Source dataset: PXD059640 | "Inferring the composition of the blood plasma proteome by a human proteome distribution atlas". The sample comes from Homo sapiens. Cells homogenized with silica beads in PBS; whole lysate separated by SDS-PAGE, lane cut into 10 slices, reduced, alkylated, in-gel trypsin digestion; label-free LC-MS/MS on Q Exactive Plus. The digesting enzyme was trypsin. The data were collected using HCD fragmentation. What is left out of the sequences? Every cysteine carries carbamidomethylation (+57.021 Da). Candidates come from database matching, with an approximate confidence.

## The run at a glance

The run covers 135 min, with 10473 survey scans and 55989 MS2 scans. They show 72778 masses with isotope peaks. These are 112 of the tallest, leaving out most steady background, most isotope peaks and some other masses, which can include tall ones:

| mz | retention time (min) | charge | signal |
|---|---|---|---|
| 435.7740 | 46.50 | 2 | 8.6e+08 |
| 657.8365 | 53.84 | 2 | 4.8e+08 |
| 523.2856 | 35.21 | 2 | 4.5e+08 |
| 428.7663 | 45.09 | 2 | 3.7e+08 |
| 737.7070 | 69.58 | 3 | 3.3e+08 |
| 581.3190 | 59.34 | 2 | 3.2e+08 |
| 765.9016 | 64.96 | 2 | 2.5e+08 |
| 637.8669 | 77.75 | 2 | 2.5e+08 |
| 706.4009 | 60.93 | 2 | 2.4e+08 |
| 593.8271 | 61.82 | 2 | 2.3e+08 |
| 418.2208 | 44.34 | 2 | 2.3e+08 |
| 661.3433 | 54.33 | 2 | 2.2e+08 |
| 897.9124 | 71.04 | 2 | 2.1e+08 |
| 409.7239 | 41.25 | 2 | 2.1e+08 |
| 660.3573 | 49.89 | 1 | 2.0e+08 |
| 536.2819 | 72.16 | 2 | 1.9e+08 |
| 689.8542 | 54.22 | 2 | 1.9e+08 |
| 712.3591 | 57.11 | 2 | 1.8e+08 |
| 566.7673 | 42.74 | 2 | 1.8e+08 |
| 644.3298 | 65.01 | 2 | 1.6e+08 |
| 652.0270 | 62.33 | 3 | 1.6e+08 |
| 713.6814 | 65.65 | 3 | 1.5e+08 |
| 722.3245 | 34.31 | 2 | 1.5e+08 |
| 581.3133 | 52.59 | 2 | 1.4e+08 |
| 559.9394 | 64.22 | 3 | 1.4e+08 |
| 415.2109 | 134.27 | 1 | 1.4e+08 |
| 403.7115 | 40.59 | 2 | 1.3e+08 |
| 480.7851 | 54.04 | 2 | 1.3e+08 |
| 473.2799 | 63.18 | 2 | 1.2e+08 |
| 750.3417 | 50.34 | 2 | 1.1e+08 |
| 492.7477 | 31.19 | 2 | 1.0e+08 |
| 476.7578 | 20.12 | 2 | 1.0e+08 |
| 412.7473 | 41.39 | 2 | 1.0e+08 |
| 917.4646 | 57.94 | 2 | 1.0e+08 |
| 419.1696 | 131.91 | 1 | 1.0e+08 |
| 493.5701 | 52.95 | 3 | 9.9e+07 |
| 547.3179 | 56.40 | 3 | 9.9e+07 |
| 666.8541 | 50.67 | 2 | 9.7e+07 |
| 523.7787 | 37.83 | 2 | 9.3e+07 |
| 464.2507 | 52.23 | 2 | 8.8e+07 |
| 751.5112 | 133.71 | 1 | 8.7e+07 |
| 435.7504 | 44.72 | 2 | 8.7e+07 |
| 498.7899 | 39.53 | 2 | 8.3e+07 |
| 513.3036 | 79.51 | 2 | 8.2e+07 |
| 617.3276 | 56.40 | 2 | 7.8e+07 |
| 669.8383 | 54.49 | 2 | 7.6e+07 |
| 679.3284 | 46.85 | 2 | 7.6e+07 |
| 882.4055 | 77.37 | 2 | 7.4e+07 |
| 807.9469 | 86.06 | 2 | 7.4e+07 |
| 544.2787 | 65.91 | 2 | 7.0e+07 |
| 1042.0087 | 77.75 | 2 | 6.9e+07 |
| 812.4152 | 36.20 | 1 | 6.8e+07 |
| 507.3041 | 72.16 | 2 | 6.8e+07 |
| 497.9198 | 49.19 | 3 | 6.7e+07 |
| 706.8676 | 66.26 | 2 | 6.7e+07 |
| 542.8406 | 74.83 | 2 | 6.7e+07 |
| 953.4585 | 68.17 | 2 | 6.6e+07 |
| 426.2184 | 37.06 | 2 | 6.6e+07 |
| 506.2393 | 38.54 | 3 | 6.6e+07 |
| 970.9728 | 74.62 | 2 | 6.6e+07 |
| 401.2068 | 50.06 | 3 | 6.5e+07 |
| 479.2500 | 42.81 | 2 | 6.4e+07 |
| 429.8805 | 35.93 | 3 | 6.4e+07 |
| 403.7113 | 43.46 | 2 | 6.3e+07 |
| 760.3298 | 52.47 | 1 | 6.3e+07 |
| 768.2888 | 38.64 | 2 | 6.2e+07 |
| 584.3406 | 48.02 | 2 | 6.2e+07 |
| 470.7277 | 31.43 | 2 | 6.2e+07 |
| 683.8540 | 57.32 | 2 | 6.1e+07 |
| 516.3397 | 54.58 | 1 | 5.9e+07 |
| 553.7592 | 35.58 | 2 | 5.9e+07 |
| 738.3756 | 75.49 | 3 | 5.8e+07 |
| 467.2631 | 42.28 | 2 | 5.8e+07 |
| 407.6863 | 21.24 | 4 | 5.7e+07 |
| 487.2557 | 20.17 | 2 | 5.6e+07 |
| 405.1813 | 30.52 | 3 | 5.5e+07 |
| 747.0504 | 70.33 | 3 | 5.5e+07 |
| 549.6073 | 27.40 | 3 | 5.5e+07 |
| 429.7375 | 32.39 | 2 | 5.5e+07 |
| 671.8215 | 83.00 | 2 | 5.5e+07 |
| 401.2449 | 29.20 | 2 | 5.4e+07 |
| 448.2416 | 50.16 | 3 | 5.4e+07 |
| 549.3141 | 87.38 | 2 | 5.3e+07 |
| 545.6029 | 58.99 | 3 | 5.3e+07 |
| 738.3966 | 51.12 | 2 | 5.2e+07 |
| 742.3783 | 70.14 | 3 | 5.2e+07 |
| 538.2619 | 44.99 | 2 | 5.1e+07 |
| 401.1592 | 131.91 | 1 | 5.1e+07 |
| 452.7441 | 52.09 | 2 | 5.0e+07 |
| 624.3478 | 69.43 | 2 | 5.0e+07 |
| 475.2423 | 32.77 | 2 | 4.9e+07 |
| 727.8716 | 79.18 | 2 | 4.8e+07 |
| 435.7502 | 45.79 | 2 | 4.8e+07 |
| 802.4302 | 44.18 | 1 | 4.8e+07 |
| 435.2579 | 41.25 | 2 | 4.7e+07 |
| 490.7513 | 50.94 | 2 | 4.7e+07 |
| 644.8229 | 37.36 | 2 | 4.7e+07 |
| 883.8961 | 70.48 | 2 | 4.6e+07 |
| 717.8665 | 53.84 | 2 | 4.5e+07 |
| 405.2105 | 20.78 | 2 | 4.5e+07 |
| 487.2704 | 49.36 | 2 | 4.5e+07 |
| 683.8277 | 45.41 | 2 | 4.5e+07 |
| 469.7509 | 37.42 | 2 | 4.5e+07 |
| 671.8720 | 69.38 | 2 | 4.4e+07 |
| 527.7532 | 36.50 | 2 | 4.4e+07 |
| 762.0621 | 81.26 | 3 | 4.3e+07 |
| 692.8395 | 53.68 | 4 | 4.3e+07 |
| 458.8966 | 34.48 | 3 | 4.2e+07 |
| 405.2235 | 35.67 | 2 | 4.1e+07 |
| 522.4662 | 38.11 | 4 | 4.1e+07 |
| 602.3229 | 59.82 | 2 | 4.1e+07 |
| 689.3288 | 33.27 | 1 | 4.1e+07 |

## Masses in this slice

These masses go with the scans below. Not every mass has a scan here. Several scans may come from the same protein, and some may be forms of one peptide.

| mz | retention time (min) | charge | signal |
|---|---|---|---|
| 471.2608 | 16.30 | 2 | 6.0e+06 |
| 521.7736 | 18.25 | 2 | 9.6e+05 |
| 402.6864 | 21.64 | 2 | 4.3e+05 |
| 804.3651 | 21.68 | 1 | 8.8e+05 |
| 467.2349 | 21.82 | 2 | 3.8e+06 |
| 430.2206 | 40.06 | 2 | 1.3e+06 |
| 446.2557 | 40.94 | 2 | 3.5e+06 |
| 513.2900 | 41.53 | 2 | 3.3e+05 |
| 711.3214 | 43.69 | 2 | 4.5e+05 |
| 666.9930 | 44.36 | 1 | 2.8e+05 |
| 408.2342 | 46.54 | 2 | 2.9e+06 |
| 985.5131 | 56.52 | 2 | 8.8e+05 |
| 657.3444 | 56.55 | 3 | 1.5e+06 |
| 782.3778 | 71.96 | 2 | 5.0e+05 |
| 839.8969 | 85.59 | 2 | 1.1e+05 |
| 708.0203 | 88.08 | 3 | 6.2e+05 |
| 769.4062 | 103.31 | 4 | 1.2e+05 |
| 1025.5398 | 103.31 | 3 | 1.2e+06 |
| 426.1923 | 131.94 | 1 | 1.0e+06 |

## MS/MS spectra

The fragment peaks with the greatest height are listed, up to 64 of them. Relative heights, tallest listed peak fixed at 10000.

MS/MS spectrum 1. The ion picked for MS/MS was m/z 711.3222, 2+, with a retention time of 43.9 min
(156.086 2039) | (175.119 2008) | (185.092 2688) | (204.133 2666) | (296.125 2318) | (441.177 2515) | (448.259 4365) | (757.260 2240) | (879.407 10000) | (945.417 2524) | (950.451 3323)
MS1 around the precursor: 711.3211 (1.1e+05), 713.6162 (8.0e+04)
Peptide call: SAPSEAPSCSPFGK (fairly high)
Labelled peaks: y2 = 204.133, y4 = 448.259, y8 = 879.407, y9 = 950.451, int. PS = 185.092

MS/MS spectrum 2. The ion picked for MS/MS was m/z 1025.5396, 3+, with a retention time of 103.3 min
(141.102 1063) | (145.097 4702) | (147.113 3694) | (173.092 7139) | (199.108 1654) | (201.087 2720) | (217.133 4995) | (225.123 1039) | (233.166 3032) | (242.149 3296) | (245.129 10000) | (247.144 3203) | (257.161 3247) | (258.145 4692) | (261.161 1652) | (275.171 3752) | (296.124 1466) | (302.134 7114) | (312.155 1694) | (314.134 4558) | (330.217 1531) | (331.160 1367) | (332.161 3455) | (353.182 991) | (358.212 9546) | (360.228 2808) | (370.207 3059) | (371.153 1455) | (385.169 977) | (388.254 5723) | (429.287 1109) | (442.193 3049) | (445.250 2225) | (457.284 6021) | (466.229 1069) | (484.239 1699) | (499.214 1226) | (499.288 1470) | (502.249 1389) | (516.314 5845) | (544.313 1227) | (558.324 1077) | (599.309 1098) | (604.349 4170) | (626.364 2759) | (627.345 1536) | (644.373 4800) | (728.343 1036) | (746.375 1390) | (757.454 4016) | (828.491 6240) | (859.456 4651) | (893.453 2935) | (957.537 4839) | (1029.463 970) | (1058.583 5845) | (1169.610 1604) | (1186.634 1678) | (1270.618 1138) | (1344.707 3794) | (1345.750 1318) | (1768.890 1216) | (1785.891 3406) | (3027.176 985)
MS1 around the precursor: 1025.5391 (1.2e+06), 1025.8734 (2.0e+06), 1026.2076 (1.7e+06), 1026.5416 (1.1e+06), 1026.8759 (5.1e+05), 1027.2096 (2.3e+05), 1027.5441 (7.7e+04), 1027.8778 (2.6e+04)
Peptide call: TAELSPFIVFIAPTDQGTQTEALQQLQK (high)
Labelled peaks: y1 = 147.113, y2 = 275.171, y3 = 388.254, y4 = 516.314, y5 = 644.373, y6 = 757.454, y7 = 828.491, y8 = 957.537, y9 = 1058.583, y10 = 1186.634, y12 = 1344.707, y16 = 1785.891, y16^2 = 893.453, b2 = 173.092, b3 = 302.134, b5 = 502.249, b6 = 599.309, b7 = 746.375, b8 = 859.456, y2-H2O = 257.161, y2-NH3 = 258.145, y4-NH3 = 499.288, y5-NH3 = 627.345, y10-NH3 = 1169.610, y16-NH3 = 1768.890, b5-H2O = 484.239, a2 = 145.097, int. PT = 199.108, int. AE = 201.087, int. PF-CO = 217.133, int. FI-CO = 233.166, int. LQ = 242.149, int. PF = 245.129, int. VF = 247.144, int. FI = 261.161, int. PTD-H2O = 296.124, int. PTD = 314.134, int. TQT = 331.160, int. SPF = 332.161, int. PFI = 358.212, int. FIV = 360.228, int. LQQ = 370.207, int. APTD = 385.169, int. PTDQ = 442.193, int. PFIV = 457.284, int. PTDQG = 499.214, int. PFIVF = 604.349

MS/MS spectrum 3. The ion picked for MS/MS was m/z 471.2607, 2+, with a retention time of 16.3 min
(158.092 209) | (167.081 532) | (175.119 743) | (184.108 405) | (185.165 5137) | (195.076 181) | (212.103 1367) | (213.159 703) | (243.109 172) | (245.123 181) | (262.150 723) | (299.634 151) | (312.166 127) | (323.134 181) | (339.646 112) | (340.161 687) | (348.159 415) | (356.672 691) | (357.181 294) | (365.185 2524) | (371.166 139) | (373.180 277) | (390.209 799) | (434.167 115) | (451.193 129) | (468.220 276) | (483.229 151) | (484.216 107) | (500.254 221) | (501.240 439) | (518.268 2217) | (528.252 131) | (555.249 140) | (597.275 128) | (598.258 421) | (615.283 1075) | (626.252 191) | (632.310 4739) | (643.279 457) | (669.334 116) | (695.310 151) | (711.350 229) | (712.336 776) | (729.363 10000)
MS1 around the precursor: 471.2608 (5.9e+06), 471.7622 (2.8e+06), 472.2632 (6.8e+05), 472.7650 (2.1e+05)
Peptide call: VIPNQQSR (high)
Labelled peaks: y1 = 175.119, y2 = 262.150, y3 = 390.209, y4 = 518.268, y5 = 632.310, y6 = 729.363, y6^2 = 365.185, b2 = 213.159, y1-NH3 = 158.092, y2-NH3 = 245.123, y3-NH3 = 373.180, y4-H2O = 500.254, y4-NH3 = 501.240, y5-NH3 = 615.283, y6-H2O = 711.350, y6-NH3 = 712.336, y6-NH3^2 = 356.672, a2 = 185.165, int. PN-CO = 184.108, int. PN = 212.103, int. NQ = 243.109, int. PNQ = 340.161, int. NQQ = 371.166, int. PNQQ = 468.220, int. PNQQS = 555.249

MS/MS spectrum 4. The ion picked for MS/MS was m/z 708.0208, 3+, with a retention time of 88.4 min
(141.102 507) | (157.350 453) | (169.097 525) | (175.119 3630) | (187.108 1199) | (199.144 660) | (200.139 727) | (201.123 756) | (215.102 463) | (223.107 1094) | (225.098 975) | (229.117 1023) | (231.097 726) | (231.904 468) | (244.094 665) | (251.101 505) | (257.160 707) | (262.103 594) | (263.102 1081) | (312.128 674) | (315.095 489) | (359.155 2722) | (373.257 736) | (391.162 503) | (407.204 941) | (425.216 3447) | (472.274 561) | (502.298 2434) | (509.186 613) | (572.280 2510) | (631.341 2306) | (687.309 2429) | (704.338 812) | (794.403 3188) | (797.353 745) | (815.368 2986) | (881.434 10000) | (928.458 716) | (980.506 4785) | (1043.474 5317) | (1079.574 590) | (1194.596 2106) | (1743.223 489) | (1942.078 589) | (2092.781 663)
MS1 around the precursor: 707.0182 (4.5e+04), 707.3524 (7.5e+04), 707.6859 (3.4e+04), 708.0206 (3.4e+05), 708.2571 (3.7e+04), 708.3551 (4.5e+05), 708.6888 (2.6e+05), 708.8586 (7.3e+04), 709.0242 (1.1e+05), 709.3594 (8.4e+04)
Peptide call: HSSIFDQLDVVSYEEVVR (high)
Labelled peaks: y1 = 175.119, y3 = 373.257, y4 = 502.298, y5 = 631.341, y6 = 794.403, y7 = 881.434, y8 = 980.506, y9 = 1079.574, y10 = 1194.596, b2 = 225.098, b3 = 312.128, b4 = 425.216, b5 = 572.280, b6 = 687.309, b7 = 815.368, b8 = 928.458, b9 = 1043.474, y2-NH3 = 257.160, b4-H2O = 407.204, b7-H2O = 797.353, int. VS-H2O = 169.097, int. VS = 187.108, int. VV = 199.144, int. SI = 201.123, int. DV = 215.102, int. SY-CO = 223.107, int. LD = 229.117, int. DQ = 244.094, int. SY = 251.101, int. FD = 263.102, int. FDQ = 391.162, int. SYEE = 509.186

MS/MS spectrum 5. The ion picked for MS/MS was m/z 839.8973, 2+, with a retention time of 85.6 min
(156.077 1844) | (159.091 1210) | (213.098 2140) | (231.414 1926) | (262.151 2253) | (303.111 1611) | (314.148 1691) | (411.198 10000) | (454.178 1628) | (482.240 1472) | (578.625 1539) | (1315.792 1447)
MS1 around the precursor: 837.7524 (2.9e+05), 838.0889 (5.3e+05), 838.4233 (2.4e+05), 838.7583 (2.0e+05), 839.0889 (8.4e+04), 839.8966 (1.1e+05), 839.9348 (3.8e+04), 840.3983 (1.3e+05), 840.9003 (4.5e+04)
Peptide call: GMNFSVVVFDTAPTGH (fairly high)
Labelled peaks: y1 = 156.077, y2 = 213.098, y3 = 314.148, y4 = 411.198, y5 = 482.240, b3 = 303.111

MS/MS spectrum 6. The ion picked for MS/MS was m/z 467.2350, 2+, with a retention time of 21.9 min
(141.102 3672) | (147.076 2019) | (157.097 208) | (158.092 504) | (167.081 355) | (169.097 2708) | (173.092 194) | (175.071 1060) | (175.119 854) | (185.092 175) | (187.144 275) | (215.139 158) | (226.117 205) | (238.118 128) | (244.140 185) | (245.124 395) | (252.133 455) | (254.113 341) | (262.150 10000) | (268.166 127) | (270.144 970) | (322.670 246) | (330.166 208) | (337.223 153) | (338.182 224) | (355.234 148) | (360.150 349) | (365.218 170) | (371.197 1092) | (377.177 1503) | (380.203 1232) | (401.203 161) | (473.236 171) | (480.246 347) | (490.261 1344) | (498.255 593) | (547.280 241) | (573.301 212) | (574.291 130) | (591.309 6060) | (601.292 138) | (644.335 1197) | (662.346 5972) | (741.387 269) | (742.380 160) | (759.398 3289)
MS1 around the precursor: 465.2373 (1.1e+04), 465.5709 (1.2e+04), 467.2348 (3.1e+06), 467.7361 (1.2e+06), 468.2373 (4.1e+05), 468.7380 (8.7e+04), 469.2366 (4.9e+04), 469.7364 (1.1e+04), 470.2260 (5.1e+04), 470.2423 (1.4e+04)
Peptide call: LDTGGDLSR (low); alternatively LDTGGLDSR (low)
The order of two neighbouring residues is in doubt.
Labelled peaks under the best match: y1 = 175.119, y2 = 262.150, y4 = 490.261, y5 = 547.280, b3 = 330.166, y1-NH3 = 158.092, y2-H2O = 244.140, y2-NH3 = 245.124, y4-NH3 = 473.236

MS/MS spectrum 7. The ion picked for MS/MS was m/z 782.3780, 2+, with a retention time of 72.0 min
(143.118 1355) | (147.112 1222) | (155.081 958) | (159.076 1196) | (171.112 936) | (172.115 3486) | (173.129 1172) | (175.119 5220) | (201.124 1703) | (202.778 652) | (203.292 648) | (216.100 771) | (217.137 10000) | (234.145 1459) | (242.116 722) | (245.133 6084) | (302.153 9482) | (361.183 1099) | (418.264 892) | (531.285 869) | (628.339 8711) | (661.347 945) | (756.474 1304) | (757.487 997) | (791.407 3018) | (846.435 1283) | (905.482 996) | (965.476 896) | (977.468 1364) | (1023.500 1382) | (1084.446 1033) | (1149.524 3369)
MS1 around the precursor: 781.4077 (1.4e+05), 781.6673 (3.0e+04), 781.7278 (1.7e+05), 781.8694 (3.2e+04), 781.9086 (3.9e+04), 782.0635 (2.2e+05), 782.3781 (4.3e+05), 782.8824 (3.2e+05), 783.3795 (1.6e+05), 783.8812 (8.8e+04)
Peptide call: MLGLGDMNADQLASK (high)
Labelled peaks: y1 = 147.112, y2 = 234.145, y4 = 418.264, y6 = 661.347, y8 = 846.435, y9 = 977.468, y11 = 1149.524, b2 = 245.133, b3 = 302.153, a2 = 217.137, int. LG-CO = 143.118, int. AS = 159.076, int. LG = 171.112

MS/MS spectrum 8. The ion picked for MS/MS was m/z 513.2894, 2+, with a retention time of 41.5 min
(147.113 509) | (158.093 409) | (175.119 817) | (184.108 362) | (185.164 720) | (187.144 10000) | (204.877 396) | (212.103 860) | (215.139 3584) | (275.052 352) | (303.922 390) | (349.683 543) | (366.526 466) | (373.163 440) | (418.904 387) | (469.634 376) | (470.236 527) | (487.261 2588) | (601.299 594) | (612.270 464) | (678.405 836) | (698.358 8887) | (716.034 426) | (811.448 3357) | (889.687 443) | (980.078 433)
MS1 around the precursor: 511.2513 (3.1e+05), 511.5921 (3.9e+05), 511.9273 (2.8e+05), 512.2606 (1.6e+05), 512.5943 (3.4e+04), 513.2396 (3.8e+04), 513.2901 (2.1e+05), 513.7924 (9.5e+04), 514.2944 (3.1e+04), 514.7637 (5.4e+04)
Peptide call: TILPNPQSR (high)
Labelled peaks: y1 = 175.119, y4 = 487.261, y6 = 698.358, y6^2 = 349.683, y7 = 811.448, b2 = 215.139, y1-NH3 = 158.093, y4-NH3 = 470.236, a2 = 187.144, int. PN-CO = 184.108, int. PN = 212.103

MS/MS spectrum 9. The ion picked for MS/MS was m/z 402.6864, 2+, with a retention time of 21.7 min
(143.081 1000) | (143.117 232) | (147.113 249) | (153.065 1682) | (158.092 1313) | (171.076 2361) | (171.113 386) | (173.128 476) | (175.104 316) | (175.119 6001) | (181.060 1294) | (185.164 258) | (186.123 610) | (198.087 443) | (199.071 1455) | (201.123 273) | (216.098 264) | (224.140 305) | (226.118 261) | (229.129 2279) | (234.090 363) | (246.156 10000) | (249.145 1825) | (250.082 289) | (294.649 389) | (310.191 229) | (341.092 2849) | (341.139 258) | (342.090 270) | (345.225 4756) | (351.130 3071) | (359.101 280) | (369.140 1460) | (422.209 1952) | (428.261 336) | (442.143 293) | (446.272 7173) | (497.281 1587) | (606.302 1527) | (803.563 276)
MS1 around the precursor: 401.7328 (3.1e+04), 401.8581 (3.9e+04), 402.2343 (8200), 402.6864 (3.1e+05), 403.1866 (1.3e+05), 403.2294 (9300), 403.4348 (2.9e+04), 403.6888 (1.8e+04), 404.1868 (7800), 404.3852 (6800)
Peptide call: [Gln->pyro-Glu]-QSCTVAR (high)
Labelled peaks: y1 = 175.119, y2 = 246.156, y3 = 345.225, y4 = 446.272, y5 = 606.302, b2 = 199.071, b3 = 359.101, y1-NH3 = 158.092, y2-NH3 = 229.129, y4-H2O = 428.261, y5-H2O^2 = 294.649, b2-H2O = 181.060, b3-H2O = 341.092, b4-H2O = 442.143, a2 = 171.076, int. VA-CO = 143.117, int. VA = 171.113, int. TV-CO = 173.128, int. TV = 201.123

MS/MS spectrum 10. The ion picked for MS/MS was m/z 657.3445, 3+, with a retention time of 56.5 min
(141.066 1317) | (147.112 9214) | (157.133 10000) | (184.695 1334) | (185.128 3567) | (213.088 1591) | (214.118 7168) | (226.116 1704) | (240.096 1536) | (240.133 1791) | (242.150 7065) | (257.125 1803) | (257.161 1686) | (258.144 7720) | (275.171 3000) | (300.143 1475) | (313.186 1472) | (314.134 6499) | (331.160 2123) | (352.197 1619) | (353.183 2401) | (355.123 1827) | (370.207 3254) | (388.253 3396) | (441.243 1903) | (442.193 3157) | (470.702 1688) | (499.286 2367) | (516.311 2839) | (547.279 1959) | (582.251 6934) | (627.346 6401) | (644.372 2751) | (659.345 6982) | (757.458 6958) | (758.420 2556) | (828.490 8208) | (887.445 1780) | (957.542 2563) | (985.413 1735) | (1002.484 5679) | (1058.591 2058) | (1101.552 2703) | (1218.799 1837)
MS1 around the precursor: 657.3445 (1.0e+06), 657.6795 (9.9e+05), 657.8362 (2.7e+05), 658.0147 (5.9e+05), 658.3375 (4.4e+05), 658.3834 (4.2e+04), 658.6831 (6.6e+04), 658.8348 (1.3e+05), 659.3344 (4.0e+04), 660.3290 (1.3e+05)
Compared with scan 2, the neutral mass is about 1104.59 Da lighter. Shared peaks include that scan's y2, y3, y4, y5, y6, y7, y8 and y9.
Peptide call: IAPTDQGTQTEALQQLQK (high)
Labelled peaks: y1 = 147.112, y2 = 275.171, y3 = 388.253, y4 = 516.311, y5 = 644.372, y6 = 757.458, y7 = 828.490, y8 = 957.542, y9 = 1058.591, b2 = 185.128, y2-H2O = 257.161, y2-NH3 = 258.144, y4-NH3 = 499.286, y5-NH3 = 627.346, a2 = 157.133, int. LQ = 242.150, int. QQ = 257.125, int. ALQ = 313.186, int. PTD = 314.134, int. TQT = 331.160, int. LQQ = 370.207, int. ALQQ = 441.243, int. PTDQ = 442.193

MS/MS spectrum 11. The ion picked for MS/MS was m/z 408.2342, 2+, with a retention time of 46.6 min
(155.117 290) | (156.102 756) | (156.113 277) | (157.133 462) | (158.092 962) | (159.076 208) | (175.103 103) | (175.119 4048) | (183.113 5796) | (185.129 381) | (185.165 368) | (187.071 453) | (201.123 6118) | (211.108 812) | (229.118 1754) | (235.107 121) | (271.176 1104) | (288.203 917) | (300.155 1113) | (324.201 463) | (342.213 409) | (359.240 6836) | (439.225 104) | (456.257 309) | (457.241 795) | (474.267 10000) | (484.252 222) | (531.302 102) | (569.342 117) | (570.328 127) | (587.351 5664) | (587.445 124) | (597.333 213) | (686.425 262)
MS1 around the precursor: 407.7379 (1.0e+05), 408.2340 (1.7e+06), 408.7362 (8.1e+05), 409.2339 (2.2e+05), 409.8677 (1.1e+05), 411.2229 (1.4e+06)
Peptide call: EVIDALR (high)
Labelled peaks: y1 = 175.119, y2 = 288.203, y3 = 359.240, y4 = 474.267, y5 = 587.351, y6 = 686.425, b2 = 229.118, y1-NH3 = 158.092, y2-NH3 = 271.176, y3-NH3 = 342.213, y4-H2O = 456.257, y4-NH3 = 457.241, y5-H2O = 569.342, y5-NH3 = 570.328, b2-H2O = 211.108, a2 = 201.123, int. AL-CO = 157.133, int. DA-CO = 159.076, int. AL = 185.129, int. DA = 187.071, int. IDA = 300.155

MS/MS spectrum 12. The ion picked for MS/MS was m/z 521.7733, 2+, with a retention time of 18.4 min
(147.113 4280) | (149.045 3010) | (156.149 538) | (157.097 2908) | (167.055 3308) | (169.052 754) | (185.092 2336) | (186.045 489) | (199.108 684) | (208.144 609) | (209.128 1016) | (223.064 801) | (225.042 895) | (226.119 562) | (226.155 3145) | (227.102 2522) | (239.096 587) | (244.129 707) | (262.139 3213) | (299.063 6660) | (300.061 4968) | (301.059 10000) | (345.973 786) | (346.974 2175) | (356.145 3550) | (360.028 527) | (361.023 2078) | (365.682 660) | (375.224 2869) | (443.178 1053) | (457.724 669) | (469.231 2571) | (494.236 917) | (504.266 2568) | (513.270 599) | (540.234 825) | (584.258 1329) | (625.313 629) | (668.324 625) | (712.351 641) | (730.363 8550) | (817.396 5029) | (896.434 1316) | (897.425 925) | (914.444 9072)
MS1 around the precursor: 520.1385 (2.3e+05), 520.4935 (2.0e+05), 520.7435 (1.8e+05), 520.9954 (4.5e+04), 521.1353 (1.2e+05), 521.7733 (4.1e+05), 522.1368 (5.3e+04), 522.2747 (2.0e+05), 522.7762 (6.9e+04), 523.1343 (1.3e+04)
Peptide call: KPSPEELDK (high)
Labelled peaks: y1 = 147.113, y2 = 262.139, y3 = 375.224, y4 = 504.266, y6 = 730.363, y6^2 = 365.682, y7 = 817.396, y8 = 914.444, y8^2 = 457.724, b2 = 226.155, b6 = 668.324, b8 = 896.434, y2-H2O = 244.129, y6-H2O = 712.351, y8-NH3 = 897.425, b2-H2O = 208.144, b2-NH3 = 209.128, int. PS-CO = 157.097, int. PS = 185.092, int. PE-CO = 199.108, int. PE = 227.102, int. PEE = 356.145, int. SPEE = 443.178, int. PEEL = 469.231, int. PSPEE = 540.234, int. PEELD = 584.258

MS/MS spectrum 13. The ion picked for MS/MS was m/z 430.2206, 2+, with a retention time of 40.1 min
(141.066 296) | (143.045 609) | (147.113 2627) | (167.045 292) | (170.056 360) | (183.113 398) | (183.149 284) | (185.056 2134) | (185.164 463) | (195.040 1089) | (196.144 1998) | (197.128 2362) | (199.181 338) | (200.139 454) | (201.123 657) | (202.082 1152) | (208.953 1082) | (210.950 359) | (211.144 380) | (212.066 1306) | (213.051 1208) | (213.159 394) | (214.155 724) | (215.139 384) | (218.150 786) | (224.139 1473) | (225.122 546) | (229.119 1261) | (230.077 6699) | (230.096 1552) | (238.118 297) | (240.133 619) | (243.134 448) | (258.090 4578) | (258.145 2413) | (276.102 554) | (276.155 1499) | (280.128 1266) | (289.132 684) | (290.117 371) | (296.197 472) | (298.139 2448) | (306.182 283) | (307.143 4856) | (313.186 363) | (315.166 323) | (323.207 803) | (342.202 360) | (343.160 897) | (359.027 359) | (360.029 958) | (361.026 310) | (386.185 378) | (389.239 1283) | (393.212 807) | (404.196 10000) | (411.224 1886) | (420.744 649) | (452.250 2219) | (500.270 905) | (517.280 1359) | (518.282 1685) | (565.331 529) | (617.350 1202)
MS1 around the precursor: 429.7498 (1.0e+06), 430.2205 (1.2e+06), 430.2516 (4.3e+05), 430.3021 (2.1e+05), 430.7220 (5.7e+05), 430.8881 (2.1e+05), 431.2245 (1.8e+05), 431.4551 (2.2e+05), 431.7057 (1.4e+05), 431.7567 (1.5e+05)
Peptide call: DNLIPCK (high)
Labelled peaks: y1 = 147.113, y2 = 307.143, y3 = 404.196, y4 = 517.280, b2 = 230.077, b3 = 343.160, y2-H2O = 289.132, y2-NH3 = 290.117, y3-H2O = 386.185, b2-H2O = 212.066, b2-NH3 = 213.051, a2 = 202.082, a3 = 315.166

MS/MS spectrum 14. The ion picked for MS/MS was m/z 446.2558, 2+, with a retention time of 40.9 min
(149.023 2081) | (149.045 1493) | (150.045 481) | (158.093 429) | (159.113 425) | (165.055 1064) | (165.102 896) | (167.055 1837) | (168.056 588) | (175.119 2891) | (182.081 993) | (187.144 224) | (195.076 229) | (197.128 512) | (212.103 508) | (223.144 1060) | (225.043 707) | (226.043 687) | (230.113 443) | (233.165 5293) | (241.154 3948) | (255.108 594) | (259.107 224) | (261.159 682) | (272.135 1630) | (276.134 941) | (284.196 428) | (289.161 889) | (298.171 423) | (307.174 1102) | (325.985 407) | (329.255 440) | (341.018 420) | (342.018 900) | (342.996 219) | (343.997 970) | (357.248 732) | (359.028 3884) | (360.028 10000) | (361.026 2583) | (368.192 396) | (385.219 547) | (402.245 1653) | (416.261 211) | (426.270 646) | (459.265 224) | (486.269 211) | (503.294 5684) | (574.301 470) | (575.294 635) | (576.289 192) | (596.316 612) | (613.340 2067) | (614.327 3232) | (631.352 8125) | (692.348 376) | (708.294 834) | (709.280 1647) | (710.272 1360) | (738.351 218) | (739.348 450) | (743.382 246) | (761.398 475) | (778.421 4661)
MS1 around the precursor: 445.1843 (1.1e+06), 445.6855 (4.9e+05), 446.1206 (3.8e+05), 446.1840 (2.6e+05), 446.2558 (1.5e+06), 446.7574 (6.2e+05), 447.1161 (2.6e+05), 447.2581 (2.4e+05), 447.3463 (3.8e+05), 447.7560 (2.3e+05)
Peptide call: IFQTLNR (high)
Labelled peaks: y1 = 175.119, y2 = 289.161, y3 = 402.245, y4 = 503.294, y5 = 631.352, y6 = 778.421, b2 = 261.159, y1-NH3 = 158.093, y2-NH3 = 272.135, y3-NH3 = 385.219, y4-NH3 = 486.269, y5-H2O = 613.340, y5-NH3 = 614.327, y5-H2O^2 = 307.174, y6-NH3 = 761.398, a2 = 233.165, int. QT-H2O = 212.103, int. QT = 230.113, int. FQ = 276.134

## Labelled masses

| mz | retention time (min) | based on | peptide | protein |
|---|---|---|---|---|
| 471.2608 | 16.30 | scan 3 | VIPNQQSR | MPP1 |
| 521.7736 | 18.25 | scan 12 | KPSPEELDK | UBAC1 |
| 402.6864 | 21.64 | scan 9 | [Gln->pyro-Glu]-QSCTVAR | MPP1 |
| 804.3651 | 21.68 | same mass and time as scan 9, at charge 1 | [Gln->pyro-Glu]-QSCTVAR | MPP1 |
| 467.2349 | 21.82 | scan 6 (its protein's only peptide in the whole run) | LDTGGDLSR (uncertain) | KAZALD1, if the peptide is right (rests on one peptide) |
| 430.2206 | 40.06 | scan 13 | DNLIPCK | MPP1 (or a close relative) |
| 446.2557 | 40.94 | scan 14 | IFQTLNR | UBAC1 |
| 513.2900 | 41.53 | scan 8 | TILPNPQSR | PTPN7 |
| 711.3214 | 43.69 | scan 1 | SAPSEAPSCSPFGK | MPP1 |
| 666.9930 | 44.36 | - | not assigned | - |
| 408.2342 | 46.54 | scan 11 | EVIDALR | UBAC1 (or a close relative) |
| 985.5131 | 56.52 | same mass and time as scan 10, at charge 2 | IAPTDQGTQTEALQQLQK | MPP1 |
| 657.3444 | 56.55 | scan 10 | IAPTDQGTQTEALQQLQK | MPP1 |
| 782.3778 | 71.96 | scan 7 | MLGLGDMNADQLASK | GET3 |
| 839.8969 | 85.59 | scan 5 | GMNFSVVVFDTAPTGH | GET3 |
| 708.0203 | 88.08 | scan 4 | HSSIFDQLDVVSYEEVVR | MPP1 |
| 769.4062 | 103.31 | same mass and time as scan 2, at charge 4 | TAELSPFIVFIAPTDQGTQTEALQQLQK | MPP1 |
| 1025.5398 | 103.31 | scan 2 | TAELSPFIVFIAPTDQGTQTEALQQLQK | MPP1 |
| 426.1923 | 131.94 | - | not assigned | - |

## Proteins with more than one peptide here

- Scans 1, 2, 3, 4, 9, 10 and 13: 7 peptides of 55 kDa erythrocyte membrane protein (MPP1, Q00013). These scans cover residues 92-98, 148-155, 174-180, 234-247, 259-276 and 390-417 of its 466 residues. 1 of the peptides could also come from a close relative.
- Scans 5 and 7: 2 peptides of ATPase GET3 (GET3, O43681). These scans cover residues 157-172 and 207-221 of its 348 residues.
- Scans 11, 12 and 14: 3 peptides of Ubiquitin-associated domain-containing protein 1 (UBAC1, Q9BSL1). These scans cover residues 306-312, 330-338 and 398-404 of its 405 residues. 1 of the peptides could also come from a close relative.